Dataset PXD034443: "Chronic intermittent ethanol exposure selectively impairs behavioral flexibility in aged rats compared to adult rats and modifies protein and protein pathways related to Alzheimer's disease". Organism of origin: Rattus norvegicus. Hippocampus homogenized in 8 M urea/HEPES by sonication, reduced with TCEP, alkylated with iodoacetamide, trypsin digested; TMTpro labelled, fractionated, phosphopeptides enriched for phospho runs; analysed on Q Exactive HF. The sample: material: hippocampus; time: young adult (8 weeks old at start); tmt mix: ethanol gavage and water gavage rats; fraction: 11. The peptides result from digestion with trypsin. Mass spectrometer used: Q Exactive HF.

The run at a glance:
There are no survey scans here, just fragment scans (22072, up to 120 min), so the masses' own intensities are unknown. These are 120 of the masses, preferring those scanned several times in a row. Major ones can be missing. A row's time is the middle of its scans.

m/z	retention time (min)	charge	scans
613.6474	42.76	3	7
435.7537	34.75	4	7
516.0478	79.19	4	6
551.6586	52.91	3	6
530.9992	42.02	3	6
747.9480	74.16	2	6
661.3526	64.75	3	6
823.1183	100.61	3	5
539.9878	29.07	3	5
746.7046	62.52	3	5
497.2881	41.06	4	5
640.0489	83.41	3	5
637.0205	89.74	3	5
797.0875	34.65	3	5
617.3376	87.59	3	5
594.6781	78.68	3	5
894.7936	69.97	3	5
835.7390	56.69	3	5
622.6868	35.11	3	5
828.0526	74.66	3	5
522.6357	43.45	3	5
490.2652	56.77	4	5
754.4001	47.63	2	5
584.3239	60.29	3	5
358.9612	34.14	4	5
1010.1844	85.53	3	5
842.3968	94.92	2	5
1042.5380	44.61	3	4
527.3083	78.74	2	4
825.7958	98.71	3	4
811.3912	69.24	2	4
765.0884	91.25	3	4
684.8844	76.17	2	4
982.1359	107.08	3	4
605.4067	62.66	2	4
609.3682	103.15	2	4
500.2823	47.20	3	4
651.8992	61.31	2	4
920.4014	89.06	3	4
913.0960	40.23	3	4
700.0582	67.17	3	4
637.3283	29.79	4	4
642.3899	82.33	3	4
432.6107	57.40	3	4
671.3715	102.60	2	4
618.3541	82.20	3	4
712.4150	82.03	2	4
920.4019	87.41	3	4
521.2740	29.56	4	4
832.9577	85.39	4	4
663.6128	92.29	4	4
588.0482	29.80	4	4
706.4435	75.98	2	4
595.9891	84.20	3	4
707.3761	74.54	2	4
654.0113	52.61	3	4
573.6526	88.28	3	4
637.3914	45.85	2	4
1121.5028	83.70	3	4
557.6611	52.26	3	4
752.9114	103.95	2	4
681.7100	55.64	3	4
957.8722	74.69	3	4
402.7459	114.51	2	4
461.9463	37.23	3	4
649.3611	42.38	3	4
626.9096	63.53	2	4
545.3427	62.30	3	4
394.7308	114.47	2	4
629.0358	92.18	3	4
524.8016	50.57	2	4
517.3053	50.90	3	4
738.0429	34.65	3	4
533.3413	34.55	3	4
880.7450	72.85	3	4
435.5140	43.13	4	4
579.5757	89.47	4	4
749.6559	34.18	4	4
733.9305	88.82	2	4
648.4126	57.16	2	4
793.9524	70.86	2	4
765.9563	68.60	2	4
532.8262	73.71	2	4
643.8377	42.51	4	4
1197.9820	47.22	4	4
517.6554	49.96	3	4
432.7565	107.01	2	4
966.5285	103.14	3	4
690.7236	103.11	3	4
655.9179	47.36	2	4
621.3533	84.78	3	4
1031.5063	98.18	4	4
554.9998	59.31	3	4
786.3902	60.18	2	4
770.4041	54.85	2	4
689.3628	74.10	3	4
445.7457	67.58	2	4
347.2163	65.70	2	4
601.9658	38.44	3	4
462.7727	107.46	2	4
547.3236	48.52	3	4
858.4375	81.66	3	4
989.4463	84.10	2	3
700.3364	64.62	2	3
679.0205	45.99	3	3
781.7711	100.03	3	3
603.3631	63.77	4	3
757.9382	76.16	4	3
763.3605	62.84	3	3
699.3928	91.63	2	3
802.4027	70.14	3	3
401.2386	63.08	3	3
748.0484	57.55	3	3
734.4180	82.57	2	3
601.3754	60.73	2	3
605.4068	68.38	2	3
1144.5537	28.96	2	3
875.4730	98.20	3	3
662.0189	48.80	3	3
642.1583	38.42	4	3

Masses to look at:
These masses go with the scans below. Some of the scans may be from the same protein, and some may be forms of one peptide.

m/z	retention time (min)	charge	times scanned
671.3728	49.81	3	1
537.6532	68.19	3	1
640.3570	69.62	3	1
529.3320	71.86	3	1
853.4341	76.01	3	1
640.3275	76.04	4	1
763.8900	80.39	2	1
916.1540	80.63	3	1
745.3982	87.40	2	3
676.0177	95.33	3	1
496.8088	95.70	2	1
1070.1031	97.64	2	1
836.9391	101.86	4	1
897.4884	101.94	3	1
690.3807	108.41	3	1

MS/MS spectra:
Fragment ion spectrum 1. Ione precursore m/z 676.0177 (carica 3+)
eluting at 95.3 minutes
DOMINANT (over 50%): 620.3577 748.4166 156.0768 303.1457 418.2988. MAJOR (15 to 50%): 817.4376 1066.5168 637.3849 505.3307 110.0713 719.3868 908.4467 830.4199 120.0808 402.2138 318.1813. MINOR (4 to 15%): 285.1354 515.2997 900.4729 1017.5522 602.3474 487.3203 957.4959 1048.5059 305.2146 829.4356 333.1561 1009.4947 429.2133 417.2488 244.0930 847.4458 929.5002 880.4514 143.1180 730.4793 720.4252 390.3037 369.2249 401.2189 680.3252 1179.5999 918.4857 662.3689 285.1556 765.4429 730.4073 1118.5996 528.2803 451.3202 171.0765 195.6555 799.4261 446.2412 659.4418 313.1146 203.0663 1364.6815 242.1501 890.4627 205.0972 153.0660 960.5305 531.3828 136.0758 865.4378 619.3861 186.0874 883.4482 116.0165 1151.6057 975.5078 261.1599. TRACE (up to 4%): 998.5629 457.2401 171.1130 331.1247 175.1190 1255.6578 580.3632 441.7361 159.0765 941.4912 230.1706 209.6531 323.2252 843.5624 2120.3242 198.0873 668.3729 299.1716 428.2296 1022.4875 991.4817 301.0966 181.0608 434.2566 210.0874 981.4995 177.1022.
Suggested sequence: [+304.2071]-LSDQC[+57.0215]TGLQGFLVFH
Probability correct: 99%
Lower-ranked matches: none
Protein: Tubulin alpha-4A chain (Tuba4a, Q5XIF6)
Peak assignments:
110.0713 imm(H)
120.0808 imm(F)
143.1180 int GL-28
156.0768 y1
159.0765 int TG
171.1130 int GL
177.1022 int GF-28
186.0874 int QG
203.0663 int SD
205.0972 int GF
242.1501 int LQ
244.0930 int DQ
261.1599 int FL
285.1354 y2-18
299.1716 int GLQ
303.1457 y2
305.2146 intact tag
313.1146 int SDQ-18
318.1813 int GFL
331.1247 int SDQ
333.1561 int QGF
390.3037 a1
402.2138 y3
417.2488 int GFLV
418.2988 b1
446.2412 int LQGF
487.3203 b2-18
505.3307 b2
515.2997 y4
602.3474 b3-18
620.3577 b3
662.3689 y5
719.3868 y6
720.4252 a4
730.4073 b4-18
748.4166 b4
830.4199 y7-17
847.4458 y7
880.4514 a5
908.4467 b5
960.5305 y8
981.4995 a6
991.4817 b6-18
1009.4947 b6
1017.5522 y9
1048.5059 b7-18
1066.5168 b7
1118.5996 y10
1151.6057 a8
1179.5999 b8
1364.6815 b10

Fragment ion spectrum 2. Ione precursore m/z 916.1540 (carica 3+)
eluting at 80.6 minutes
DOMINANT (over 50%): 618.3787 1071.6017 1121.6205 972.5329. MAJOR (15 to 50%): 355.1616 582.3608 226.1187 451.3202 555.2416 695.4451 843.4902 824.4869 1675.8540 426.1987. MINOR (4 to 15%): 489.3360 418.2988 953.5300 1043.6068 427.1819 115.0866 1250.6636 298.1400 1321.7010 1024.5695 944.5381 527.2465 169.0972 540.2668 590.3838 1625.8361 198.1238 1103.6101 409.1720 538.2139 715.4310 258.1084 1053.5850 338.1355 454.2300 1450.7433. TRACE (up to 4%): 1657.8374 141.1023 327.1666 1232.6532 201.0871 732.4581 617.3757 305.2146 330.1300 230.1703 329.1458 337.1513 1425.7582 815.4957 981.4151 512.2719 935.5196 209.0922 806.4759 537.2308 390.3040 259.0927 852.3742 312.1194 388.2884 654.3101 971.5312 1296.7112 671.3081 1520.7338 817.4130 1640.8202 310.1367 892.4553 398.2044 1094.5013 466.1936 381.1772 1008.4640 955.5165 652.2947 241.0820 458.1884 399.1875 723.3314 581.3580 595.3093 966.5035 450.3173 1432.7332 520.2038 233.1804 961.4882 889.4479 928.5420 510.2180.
Suggested sequence: [+304.2071]-LAEPQEVPQEAEPAEELMK[+304.2071]
Probability correct: 99%
Lower-ranked matches: none
Protein: A-kinase anchor protein 12 (Akap12, Q5QD51)
Peak assignments:
141.1023 int PA-28
169.0972 int PA
198.1238 int PQ-28
201.0871 int AE
226.1187 int PQ
241.0820 int EE-18
258.1084 int QE
259.0927 int EE
298.1400 int AEP
305.2146 intact tag
312.1194 int EAE-18
329.1458 int QEA
330.1300 int EAE
337.1513 int EPQ-18
355.1616 int EPQ
390.3040 a1
418.2988 b1
426.1987 int AEPQ
427.1819 int EAEP
451.3202 y1
454.2300 int PQEV
458.1884 int QEAE
489.3360 b2
540.2668 int PAEEL
555.2416 int PQEAE
582.3608 y2
590.3838 a3
618.3787 b3
652.2947 int PQEAEP
671.3081 int PAEELM
695.4451 y3
715.4310 b4
806.4759 y4-18
815.4957 a5
824.4869 y4
843.4902 b5
935.5196 y5-18
944.5381 a6
953.5300 y5
972.5329 b6
1024.5695 y6
1043.6068 a7
1053.5850 b7-18
1071.6017 b7
1103.6101 y7-18
1121.6205 y7
1232.6532 y8-18
1250.6636 y8
1296.7112 b9
1321.7010 y9
1425.7582 b10
1432.7332 y10-18
1450.7433 y10
1625.8361 b12
1657.8374 y12-18
1675.8540 y12

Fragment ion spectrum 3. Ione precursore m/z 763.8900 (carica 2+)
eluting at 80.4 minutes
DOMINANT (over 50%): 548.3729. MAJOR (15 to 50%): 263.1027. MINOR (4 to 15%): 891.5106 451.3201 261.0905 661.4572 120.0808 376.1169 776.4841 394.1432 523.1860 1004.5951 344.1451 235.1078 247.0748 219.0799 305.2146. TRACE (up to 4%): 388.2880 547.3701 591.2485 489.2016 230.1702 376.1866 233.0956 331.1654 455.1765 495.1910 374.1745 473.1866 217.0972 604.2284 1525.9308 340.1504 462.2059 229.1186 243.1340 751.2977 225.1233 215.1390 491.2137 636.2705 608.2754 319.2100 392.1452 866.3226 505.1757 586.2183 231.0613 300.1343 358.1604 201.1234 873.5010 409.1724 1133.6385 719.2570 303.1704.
Suggested sequence: FDMELDDLPK[+304.2071]
Probability correct: 99%
Lower-ranked matches: none
Protein: Mitogen-activated protein kinase 1 (Mapk1, P63086) (or a close relative)
Peak assignments:
120.0808 imm(F)
201.1234 int LD-28
215.1390 int EL-28
219.0799 int DM-28
225.1233 int EL-18
229.1186 int LD
231.0613 int DD
233.0956 int ME-28
235.1078 a2
243.1340 int EL
247.0748 int DM
261.0905 int ME
263.1027 b2
305.2146 intact tag
340.1504 int ELD-18
344.1451 int LDD
358.1604 int ELD
374.1745 int MEL
376.1169 int DME
394.1432 b3
451.3201 y1
473.1866 int ELDD
489.2016 int DMEL
495.1910 a4
505.1757 b4-18
523.1860 b4
548.3729 y2
608.2754 a5
636.2705 b5
661.4572 y3
751.2977 b6
776.4841 y4
866.3226 b7
873.5010 y5-18
891.5106 y5
1004.5951 y6
1133.6385 y7

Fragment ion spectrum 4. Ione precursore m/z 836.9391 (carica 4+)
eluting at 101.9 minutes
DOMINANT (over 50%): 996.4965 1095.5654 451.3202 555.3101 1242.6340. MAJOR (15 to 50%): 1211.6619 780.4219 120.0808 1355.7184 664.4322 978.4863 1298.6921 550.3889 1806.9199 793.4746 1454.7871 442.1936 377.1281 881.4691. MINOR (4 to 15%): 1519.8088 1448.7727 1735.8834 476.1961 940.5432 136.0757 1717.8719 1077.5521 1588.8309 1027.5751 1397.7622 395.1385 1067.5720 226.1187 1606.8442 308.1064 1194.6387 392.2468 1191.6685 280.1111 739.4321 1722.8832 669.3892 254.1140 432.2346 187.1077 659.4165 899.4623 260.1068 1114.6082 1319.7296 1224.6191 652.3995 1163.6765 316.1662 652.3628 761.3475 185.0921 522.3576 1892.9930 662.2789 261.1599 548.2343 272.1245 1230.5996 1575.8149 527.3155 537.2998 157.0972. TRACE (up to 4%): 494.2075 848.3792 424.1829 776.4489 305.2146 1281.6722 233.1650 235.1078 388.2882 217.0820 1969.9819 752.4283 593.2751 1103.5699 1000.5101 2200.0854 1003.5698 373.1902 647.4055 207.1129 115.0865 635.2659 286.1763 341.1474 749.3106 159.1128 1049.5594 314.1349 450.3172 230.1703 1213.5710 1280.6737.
Suggested sequence: [+304.2071]-SYPQTDVFLVC[+57.0215]FSVVSPSSFENVK[+304.2071]
Probability correct: 99%
Lower-ranked matches: none
Protein: Cell division control protein 42 homolog (Cdc42, Q8CFN2)
Peak assignments:
120.0808 imm(F)
136.0757 imm(Y)
157.0972 int SP-28
159.1128 int SV-28
185.0921 int SP
187.1077 int SV
207.1129 int FS-28
217.0820 int TD
226.1187 int PQ
233.1650 int FL-28
235.1078 int FS
254.1140 int SPS-18
260.1068 int VC[+57.0215]
261.1599 int FL
272.1245 int SPS
280.1111 int C[+57.0215]F-28
286.1763 int SVV
305.2146 intact tag
308.1064 int C[+57.0215]F
373.1902 int LVC[+57.0215]
377.1281 int C[+57.0215]FS-18
392.2468 b1
395.1385 int C[+57.0215]FS
442.1936 int PQTD
451.3202 y1
494.2075 int VC[+57.0215]FS
527.3155 a2
537.2998 b2-18
548.2343 int PSSFE
550.3889 y2
555.3101 b2
647.4055 y3-17
652.3628 b3
662.2789 int PSSFEN
664.4322 y3
752.4283 a4
776.4489 y4-17
780.4219 b4
793.4746 y4
881.4691 b5
940.5432 y5
978.4863 b6-18
996.4965 b6
1027.5751 y6
1067.5720 a7
1077.5521 b7-18
1095.5654 b7
1114.6082 y7
1194.6387 y8-17
1211.6619 y8
1224.6191 b8-18
1242.6340 b8
1280.6737 y9-18
1281.6722 y9-17
1298.6921 y9
1355.7184 b9
1397.7622 y10
1454.7871 b10

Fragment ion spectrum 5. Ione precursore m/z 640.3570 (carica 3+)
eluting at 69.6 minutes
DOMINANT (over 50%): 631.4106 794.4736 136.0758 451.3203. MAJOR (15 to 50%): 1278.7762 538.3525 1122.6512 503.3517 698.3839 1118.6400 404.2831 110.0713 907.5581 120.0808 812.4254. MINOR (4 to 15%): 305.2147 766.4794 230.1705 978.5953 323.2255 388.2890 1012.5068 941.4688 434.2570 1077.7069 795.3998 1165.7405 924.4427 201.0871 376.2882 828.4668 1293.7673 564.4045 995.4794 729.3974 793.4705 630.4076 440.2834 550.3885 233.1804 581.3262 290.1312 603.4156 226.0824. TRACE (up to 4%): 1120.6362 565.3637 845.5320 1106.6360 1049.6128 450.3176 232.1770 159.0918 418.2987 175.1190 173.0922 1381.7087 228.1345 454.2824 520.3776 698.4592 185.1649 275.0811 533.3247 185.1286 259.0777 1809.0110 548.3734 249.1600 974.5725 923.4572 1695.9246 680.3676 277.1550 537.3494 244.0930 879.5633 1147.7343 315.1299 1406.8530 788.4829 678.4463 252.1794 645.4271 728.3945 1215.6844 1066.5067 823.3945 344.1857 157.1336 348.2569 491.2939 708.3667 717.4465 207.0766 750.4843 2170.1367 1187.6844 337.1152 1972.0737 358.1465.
Suggested sequence: [+304.2071]-VVQYLAENC[+57.0215]SK[+304.2071]
Probability correct: 99%
Lower-ranked matches: none
Protein: Small G protein signaling modulator 2 (Sgsm2, A0A0U1RS33)
Peak assignments:
136.0758 imm(Y)
157.1336 int LA-28
173.0922 int AE-28
185.1286 int LA
201.0871 int AE
226.0824 int EN-18
228.1345 int VQ
244.0930 int EN
249.1600 int YL-28
275.0811 int NC[+57.0215]
277.1550 int YL
305.2147 intact tag
315.1299 int AEN
376.2882 a1
404.2831 b1
451.3203 y1
503.3517 b2
538.3525 y2
603.4156 a3
631.4106 b3
680.3676 y3-18
698.3839 y3
766.4794 a4
794.4736 b4
795.3998 y4-17
812.4254 y4
879.5633 a5
907.5581 b5
923.4572 y5-18
924.4427 y5-17
941.4688 y5
978.5953 b6
995.4794 y6-17
1012.5068 y6
1381.7087 b9

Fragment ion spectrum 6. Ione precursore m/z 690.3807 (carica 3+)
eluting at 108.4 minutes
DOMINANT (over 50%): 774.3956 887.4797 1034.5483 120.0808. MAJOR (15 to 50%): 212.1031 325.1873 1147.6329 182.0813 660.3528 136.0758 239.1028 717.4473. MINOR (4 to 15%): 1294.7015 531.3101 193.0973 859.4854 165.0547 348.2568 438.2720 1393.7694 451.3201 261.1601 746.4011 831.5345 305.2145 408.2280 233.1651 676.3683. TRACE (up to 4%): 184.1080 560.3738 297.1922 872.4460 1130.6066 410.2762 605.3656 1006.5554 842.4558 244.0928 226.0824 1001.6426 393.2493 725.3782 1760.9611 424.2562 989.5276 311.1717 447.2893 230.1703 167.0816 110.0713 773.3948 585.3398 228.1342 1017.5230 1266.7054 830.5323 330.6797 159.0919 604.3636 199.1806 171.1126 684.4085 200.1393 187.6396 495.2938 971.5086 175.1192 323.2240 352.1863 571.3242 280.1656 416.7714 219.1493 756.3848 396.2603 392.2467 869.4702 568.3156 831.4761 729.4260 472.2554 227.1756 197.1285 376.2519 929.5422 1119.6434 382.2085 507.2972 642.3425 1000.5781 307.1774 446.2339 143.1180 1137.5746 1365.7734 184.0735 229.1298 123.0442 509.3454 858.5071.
Suggested sequence: [+304.2071]-PEENIFLFVPNLIGY
Probability correct: 98%
Lower-ranked matches: none
Protein: CDP-diacylglycerol--inositol 3-phosphatidyltransferase (Cdipt, P70500)
Peak assignments:
120.0808 imm(F)
136.0758 imm(Y)
143.1180 int IG-28
171.1126 int IG
182.0813 y1
184.1080 int PN-28
197.1285 int VP
199.1806 int LI-28
200.1393 int NI-28
212.1031 int PN
226.0824 int EN-18
227.1756 int LI
228.1342 int NI
233.1651 int IF-28
239.1028 y2
244.0928 int EN
261.1601 int IF
305.2145 intact tag
311.1717 int VPN
325.1873 int PNL
352.1863 y3
408.2280 int FLF
424.2562 int VPNL
438.2720 int PNLI
495.2938 int PNLIG
507.2972 int FLFV
531.3101 b2
642.3425 b3-18
660.3528 b3
676.3683 y6
746.4011 a4
756.3848 b4-18
774.3956 b4
859.4854 a5
869.4702 b5-18
887.4797 b5
1006.5554 a6
1017.5230 b6-17
1034.5483 b6
1119.6434 a7
1130.6066 b7-17
1147.6329 b7
1266.7054 a8
1294.7015 b8
1365.7734 a9
1393.7694 b9

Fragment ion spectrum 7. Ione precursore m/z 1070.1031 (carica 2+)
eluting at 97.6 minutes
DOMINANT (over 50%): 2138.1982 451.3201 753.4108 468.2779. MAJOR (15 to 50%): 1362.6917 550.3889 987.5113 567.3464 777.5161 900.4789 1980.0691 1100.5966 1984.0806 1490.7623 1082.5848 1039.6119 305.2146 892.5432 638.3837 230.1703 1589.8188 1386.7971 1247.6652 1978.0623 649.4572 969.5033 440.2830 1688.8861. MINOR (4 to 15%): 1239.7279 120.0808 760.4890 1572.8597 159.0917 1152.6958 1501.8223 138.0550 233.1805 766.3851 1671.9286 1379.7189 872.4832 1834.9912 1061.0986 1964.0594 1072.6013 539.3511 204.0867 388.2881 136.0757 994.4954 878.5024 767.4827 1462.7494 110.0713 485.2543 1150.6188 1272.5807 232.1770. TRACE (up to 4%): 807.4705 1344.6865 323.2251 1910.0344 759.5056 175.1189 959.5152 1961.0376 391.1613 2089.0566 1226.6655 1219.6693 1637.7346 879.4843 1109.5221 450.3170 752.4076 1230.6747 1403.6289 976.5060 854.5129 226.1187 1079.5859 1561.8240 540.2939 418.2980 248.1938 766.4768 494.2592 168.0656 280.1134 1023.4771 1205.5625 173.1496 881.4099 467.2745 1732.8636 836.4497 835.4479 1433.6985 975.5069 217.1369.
Suggested sequence: [+304.2071]-YVADFSLFDQVVK[+304.2071]
Probability correct: 99%
Lower-ranked matches: none
Protein: ATP-sensitive inward rectifier potassium channel 10 (Kcnj10, P49655)
Peak assignments:
120.0808 imm(F)
136.0757 imm(Y)
305.2146 intact tag
391.1613 int FDQ
440.2830 a1
451.3201 y1
468.2779 b1
539.3511 a2
550.3889 y2
567.3464 b2
638.3837 b3
649.4572 y3
753.4108 b4
759.5056 y4-18
760.4890 y4-17
777.5161 y4
872.4832 a5
892.5432 y5
900.4789 b5
959.5152 a6
969.5033 b6-18
987.5113 b6
1039.6119 y6
1061.0986 p-18^2
1072.6013 a7
1082.5848 b7-18
1100.5966 b7
1152.6958 y7
1219.6693 a8
1239.7279 y8
1247.6652 b8
1344.6865 b9-18
1362.6917 b9
1386.7971 y9
1462.7494 a10
1490.7623 b10
1501.8223 y10
1561.8240 a11
1572.8597 y11
1589.8188 b11
1671.9286 y12
1688.8861 b12

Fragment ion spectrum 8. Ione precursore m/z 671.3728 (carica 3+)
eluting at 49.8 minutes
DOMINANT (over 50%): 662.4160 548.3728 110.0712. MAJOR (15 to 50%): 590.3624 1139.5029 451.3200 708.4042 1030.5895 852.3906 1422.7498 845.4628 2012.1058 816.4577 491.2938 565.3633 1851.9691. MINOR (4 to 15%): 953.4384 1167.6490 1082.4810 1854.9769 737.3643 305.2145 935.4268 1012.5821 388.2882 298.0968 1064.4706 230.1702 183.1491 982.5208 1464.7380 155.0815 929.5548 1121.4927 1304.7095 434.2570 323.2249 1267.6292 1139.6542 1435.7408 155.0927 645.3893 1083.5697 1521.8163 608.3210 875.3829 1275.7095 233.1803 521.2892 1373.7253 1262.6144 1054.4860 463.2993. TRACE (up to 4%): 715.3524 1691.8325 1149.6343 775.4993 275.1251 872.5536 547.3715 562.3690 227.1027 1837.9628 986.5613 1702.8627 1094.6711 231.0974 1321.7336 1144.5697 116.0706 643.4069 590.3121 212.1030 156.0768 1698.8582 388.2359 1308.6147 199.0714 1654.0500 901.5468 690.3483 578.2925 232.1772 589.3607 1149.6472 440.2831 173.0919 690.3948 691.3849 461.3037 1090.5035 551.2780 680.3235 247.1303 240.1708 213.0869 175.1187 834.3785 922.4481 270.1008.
Suggested sequence: [+304.2071]-WVPEITHHC[+57.0215]PK[+304.2071]
Probability correct: 99%
Lower-ranked matches: none
Protein: Cell division control protein 42 homolog (Cdc42, Q8CFN2)
Peak assignments:
110.0712 imm(H)
227.1027 int PE
247.1303 int HH-28
270.1008 int HC[+57.0215]-28
275.1251 int HH
298.0968 int HC[+57.0215]
305.2145 intact tag
451.3200 y1
463.2993 a1
491.2938 b1
548.3728 y2
562.3690 a2
578.2925 int PEITH
590.3121 y7-17^2
590.3624 b2
690.3948 y3-18
708.4042 y3
715.3524 int PEITHH
816.4577 b4
845.4628 y4
982.5208 y5
1012.5821 b6-18
1030.5895 b6
1083.5697 y6
1139.6542 a7
1149.6343 b7-18
1167.6490 b7
1304.7095 b8
1422.7498 y9
1464.7380 b9
1521.8163 y10
2012.1058 p
Probably co-isolated: [+304.2071]-ESSEDTEGPLPNK[+304.2071], 3+, precursor 671.02. Ions: b2 521.2892, y2 565.3633, b3 608.3210, y3 662.4160, b4 737.3643, y4 775.4993, b5 852.3906, y5 872.5536, b6 953.4384, b7 1082.4810, b8 1139.5029

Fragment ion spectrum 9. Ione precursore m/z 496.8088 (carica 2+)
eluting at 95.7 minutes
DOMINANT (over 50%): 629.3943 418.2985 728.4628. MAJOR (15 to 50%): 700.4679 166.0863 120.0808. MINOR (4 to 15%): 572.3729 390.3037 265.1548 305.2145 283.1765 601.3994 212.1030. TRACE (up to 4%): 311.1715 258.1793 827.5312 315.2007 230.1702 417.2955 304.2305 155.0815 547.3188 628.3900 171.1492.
Suggested sequence: unidentified

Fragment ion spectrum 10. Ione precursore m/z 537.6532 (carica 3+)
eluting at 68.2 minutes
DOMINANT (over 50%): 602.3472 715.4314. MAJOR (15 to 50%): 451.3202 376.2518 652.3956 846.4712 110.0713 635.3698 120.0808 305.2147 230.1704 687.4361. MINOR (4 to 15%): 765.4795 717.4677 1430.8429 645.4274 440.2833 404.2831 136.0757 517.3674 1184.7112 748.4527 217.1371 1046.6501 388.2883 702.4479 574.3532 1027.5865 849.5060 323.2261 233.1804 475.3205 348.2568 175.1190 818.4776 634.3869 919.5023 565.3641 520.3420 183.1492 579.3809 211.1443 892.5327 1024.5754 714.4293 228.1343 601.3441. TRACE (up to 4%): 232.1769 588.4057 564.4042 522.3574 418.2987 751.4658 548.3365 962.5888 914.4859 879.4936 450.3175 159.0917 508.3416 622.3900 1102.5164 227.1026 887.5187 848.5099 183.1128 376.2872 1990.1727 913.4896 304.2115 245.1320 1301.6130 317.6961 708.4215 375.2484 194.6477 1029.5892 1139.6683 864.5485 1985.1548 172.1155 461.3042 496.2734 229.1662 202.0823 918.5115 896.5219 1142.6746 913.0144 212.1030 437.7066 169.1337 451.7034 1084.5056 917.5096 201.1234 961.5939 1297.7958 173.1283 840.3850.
Suggested sequence: [+304.2071]-APEIMLNSK[+304.2071]
Probability correct: 98%
Lower-ranked matches: none
Protein: Mitogen-activated protein kinase 1 (Mapk1, P63086) (or a close relative)
Peak assignments:
202.0823 int NS
217.1371 int IM-28
227.1026 int PE
228.1343 int LN
245.1320 int IM
305.2147 intact tag
317.6961 y3-18^2
348.2568 a1
376.2518 b1
451.3202 y1
520.3420 y2-18
574.3532 a3
602.3472 b3
634.3869 y3-18
635.3698 y3-17
652.3956 y3
687.4361 a4
715.4314 b4
748.4527 y4-17
765.4795 y4
818.4776 a5
846.4712 b5
879.4936 y5-17
896.5219 y5

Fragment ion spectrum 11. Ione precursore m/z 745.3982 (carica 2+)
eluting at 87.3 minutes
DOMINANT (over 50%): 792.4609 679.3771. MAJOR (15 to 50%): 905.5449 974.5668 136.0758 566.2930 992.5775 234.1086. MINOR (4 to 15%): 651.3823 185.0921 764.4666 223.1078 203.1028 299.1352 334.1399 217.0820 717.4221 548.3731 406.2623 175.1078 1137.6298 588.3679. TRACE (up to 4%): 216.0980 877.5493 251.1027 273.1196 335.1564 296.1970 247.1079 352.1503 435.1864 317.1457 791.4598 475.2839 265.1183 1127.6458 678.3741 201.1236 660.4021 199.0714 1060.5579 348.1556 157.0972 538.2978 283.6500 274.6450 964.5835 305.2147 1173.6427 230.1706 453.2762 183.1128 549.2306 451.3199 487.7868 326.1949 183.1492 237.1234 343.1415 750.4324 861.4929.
Suggested sequence: [+304.2071]-TC[+57.0215]LLISYTTN
Probability correct: 99%
Lower-ranked matches: none
Protein: Cell division control protein 42 homolog (Cdc42, Q8CFN2) (or a close relative)
Peak assignments:
136.0758 imm(Y)
175.1078 int TT-28
183.1128 int IS-18
185.0921 int TT-18
201.1236 int IS
203.1028 int TT
216.0980 y2-18
217.0820 y2-17
223.1078 int SY-28
234.1086 y2
237.1234 int YT-28
247.1079 int YT-18
251.1027 int SY
265.1183 int YT
305.2147 intact tag
317.1457 y3-18
334.1399 int SYT-18
335.1564 y3
352.1503 int SYT
406.2623 b1
538.2978 a2
566.2930 b2
651.3823 a3
679.3771 b3
764.4666 a4
792.4609 b4
877.5493 a5
905.5449 b5
964.5835 a6
974.5668 b6-18
992.5775 b6
1137.6298 b7-18

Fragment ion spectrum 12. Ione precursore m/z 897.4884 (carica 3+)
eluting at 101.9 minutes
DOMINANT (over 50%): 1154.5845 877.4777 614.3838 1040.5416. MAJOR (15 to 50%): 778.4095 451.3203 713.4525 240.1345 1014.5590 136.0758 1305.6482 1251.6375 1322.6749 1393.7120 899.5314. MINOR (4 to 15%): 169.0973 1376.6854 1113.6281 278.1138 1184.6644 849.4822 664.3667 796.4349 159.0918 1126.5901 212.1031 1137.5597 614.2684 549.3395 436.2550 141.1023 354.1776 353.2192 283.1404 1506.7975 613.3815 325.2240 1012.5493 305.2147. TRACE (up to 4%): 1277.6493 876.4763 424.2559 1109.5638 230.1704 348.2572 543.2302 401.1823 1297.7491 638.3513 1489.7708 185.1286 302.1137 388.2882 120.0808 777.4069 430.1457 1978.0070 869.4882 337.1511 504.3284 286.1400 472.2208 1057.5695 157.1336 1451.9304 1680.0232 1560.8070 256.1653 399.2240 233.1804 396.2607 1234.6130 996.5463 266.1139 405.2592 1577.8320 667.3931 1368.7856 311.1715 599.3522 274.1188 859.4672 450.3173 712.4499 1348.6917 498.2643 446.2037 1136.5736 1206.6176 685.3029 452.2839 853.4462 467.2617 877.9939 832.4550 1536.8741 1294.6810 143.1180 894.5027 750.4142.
Suggested sequence: [+304.2071]-MIDNVYNPAAIAVDWVYK[+304.2071]
Probability correct: 99%
Lower-ranked matches: none
Protein: Very low-density lipoprotein receptor (Vldlr, P98166)
Peak assignments:
136.0758 imm(Y)
141.1023 int PA-28
157.1336 int AI-28
159.0918 imm(W)
169.0973 int PA
185.1286 int AI
212.1031 int NP
240.1345 int PAA
256.1653 int AAI
274.1188 int DW-28
278.1138 int YN
283.1404 int NPA
286.1400 int AVD
302.1137 int DW
305.2147 intact tag
353.2192 int PAAI
354.1776 int NPAA
399.2240 int IAVD
401.1823 int VDW
424.2559 int PAAIA
436.2550 b1
446.2037 int YNPA
451.3203 y1
472.2208 int AVDW
549.3395 b2
614.3838 y2
664.3667 b3
713.4525 y3
750.4142 a4
778.4095 b4
849.4822 a5
859.4672 b5-18
877.4777 b5
899.5314 y4
996.5463 y5-18
1012.5493 a6
1014.5590 y5
1040.5416 b6
1113.6281 y6
1126.5901 a7
1136.5736 b7-18
1137.5597 b7-17
1154.5845 b7
1184.6644 y7
1234.6130 b8-17
1251.6375 b8
1294.6810 a9
1297.7491 y8
1305.6482 b9-17
1322.6749 b9
1368.7856 y9
1376.6854 b10-17
1393.7120 b10
1489.7708 b11-17
1506.7975 b11
1536.8741 y11
1560.8070 b12-17
1577.8320 b12
1978.0070 b15

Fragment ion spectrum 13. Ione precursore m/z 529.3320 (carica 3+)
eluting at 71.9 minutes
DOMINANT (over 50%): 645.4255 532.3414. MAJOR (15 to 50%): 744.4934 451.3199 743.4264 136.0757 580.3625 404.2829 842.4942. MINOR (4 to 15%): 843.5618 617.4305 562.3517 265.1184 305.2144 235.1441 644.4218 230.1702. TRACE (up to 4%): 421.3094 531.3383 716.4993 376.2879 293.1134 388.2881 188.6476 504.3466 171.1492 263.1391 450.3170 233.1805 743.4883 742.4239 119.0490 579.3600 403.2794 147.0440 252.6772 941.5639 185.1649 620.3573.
Suggested sequence: [+304.2071]-VQIVVYEK[+304.2071]
Probability correct: 99%
Lower-ranked matches: none
Protein: Pcyox1l protein (Pcyox1l, B5DEI0)
Peak assignments:
136.0757 imm(Y)
235.1441 int VY-28
263.1391 int VY
265.1184 int YE-28
293.1134 int YE
305.2144 intact tag
376.2879 a1
404.2829 b1
451.3199 y1
504.3466 a2
532.3414 b2
562.3517 y2-18
580.3625 y2
617.4305 a3
645.4255 b3
716.4993 a4
743.4264 y3
744.4934 b4
842.4942 y4
843.5618 b5
941.5639 y5

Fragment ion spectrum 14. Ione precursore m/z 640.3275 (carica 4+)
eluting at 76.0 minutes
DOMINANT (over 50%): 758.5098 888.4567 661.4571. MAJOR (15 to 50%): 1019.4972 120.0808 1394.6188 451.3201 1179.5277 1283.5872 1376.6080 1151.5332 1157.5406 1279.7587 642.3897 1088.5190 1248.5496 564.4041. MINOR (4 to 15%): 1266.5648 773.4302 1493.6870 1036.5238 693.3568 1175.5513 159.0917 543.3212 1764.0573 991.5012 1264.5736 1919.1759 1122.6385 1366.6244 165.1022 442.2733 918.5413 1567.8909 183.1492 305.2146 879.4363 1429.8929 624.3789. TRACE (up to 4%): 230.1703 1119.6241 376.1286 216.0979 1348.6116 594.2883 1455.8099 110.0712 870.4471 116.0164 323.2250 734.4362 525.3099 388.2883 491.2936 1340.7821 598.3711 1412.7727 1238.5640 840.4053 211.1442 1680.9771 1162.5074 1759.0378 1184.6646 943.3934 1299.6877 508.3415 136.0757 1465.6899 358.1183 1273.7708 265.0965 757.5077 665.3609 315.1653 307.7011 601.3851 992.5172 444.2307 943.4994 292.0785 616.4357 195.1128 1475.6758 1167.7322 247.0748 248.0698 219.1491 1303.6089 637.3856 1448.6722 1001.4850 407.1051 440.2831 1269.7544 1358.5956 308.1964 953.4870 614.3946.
Suggested sequence: [+304.2071]-HTVMDMC[+57.0215]SQVFC[+57.0215]PPLK[+304.2071]
Probability correct: 99%
Lower-ranked matches: none
Protein: SLIT-ROBO Rho GTPase activating protein 3 (Srgap3, A0A8I6GHT9)
Peak assignments:
110.0712 imm(H)
120.0808 imm(F)
183.1492 int PL-28
195.1128 int PP
211.1442 int PL
216.0979 int SQ
247.0748 int MD
248.0698 int C[+57.0215]S
292.0785 int MC[+57.0215]
305.2146 intact tag
308.1964 int PPL
315.1653 int SQV
358.1183 int C[+57.0215]SQ-18
376.1286 int C[+57.0215]SQ
407.1051 int DMC[+57.0215]
442.2733 b1
451.3201 y1
525.3099 b2-18
543.3212 b2
564.4041 y2
614.3946 a3
624.3789 b3-18
642.3897 b3
661.4571 y3
758.5098 y4
773.4302 b4
870.4471 b5-18
888.4567 b5
918.5413 y5
991.5012 a6
1001.4850 b6-18
1019.4972 b6
1151.5332 a7
1179.5277 b7
1238.5640 a8
1248.5496 b8-18
1266.5648 b8
1366.6244 a9
1376.6080 b9-18
1394.6188 b9
1465.6899 a10
1475.6758 b10-18
1493.6870 b10

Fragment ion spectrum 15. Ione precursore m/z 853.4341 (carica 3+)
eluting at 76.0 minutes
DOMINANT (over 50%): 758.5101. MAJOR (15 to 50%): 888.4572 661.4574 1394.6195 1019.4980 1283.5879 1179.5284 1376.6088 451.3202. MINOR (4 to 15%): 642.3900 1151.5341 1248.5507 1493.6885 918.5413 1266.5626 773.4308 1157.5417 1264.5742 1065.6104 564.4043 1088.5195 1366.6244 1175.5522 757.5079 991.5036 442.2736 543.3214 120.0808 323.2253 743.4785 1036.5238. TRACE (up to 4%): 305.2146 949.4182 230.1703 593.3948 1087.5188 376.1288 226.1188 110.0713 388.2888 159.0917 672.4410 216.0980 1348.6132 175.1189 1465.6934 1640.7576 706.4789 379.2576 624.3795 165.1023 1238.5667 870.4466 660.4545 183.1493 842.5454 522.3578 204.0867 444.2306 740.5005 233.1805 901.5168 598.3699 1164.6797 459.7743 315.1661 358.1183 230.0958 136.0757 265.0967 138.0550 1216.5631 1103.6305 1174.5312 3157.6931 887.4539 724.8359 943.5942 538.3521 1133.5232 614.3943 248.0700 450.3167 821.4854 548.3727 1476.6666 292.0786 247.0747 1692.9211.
The same neutral mass as scan 14, at another charge and at about the same time. The peaks in common include that scan's b8, b9, b10, y1, y2, y3, y4 and y5.
Suggested sequence: [+304.2071]-HTVMDMC[+57.0215]SQVFC[+57.0215]PPLK[+304.2071]
Probability correct: 99%
Lower-ranked matches: none
Protein: SLIT-ROBO Rho GTPase activating protein 3 (Srgap3, A0A8I6GHT9)
Peak assignments:
110.0713 imm(H)
120.0808 imm(F)
216.0980 int SQ
247.0747 int MD
248.0700 int C[+57.0215]S
292.0786 int MC[+57.0215]
305.2146 intact tag
315.1661 int SQV
358.1183 int C[+57.0215]SQ-18
376.1288 int C[+57.0215]SQ
442.2736 b1
451.3202 y1
459.7743 y5^2
543.3214 b2
564.4043 y2
614.3943 a3
624.3795 b3-18
642.3900 b3
661.4574 y3
740.5005 y4-18
758.5101 y4
773.4308 b4
870.4466 b5-18
888.4572 b5
901.5168 y5-17
918.5413 y5
949.4182 b13^2
991.5036 a6
1019.4980 b6
1065.6104 y6
1151.5341 a7
1164.6797 y7
1179.5284 b7
1238.5667 a8
1248.5507 b8-18
1266.5626 b8
1366.6244 a9
1376.6088 b9-18
1394.6195 b9
1465.6934 a10
1476.6666 b10-17
1493.6885 b10
1640.7576 b11

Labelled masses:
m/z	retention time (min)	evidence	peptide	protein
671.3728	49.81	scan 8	[+304.2071]-WVPEITHHC[+57.0215]PK[+304.2071]	Cdc42
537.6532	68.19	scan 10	[+304.2071]-APEIMLNSK[+304.2071]	Mapk1 (or a close relative)
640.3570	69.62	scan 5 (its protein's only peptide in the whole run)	[+304.2071]-VVQYLAENC[+57.0215]SK[+304.2071]	Sgsm2 (rests on one peptide)
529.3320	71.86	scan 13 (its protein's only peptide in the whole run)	[+304.2071]-VQIVVYEK[+304.2071]	Pcyox1l (rests on one peptide)
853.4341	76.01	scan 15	[+304.2071]-HTVMDMC[+57.0215]SQVFC[+57.0215]PPLK[+304.2071]	Srgap3
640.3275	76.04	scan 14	[+304.2071]-HTVMDMC[+57.0215]SQVFC[+57.0215]PPLK[+304.2071]	Srgap3
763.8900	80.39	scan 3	FDMELDDLPK[+304.2071]	Mapk1 (or a close relative)
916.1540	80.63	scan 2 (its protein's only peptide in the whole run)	[+304.2071]-LAEPQEVPQEAEPAEELMK[+304.2071]	Akap12 (rests on one peptide)
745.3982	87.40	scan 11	[+304.2071]-TC[+57.0215]LLISYTTN	Cdc42 (or a close relative)
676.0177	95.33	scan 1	[+304.2071]-LSDQC[+57.0215]TGLQGFLVFH	Tuba4a
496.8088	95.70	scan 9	no label	-
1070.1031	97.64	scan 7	[+304.2071]-YVADFSLFDQVVK[+304.2071]	Kcnj10
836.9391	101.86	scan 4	[+304.2071]-SYPQTDVFLVC[+57.0215]FSVVSPSSFENVK[+304.2071]	Cdc42
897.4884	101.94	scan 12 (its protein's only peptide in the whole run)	[+304.2071]-MIDNVYNPAAIAVDWVYK[+304.2071]	Vldlr (rests on one peptide)
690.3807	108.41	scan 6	[+304.2071]-PEENIFLFVPNLIGY	Cdipt

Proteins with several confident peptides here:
- Scans 3 and 10: 2 peptides of Mitogen-activated protein kinase 1 (Mapk1, P63086). These scans cover residues 193-201 and 329-338 of its 358 residues. Each could also come from a close relative.
- Scans 4, 8 and 11: 3 peptides of Cell division control protein 42 homolog (Cdc42, Q8CFN2). These scans cover residues 17-26, 71-94 and 97-107 of its 191 residues. 1 of the peptides could also come from a close relative.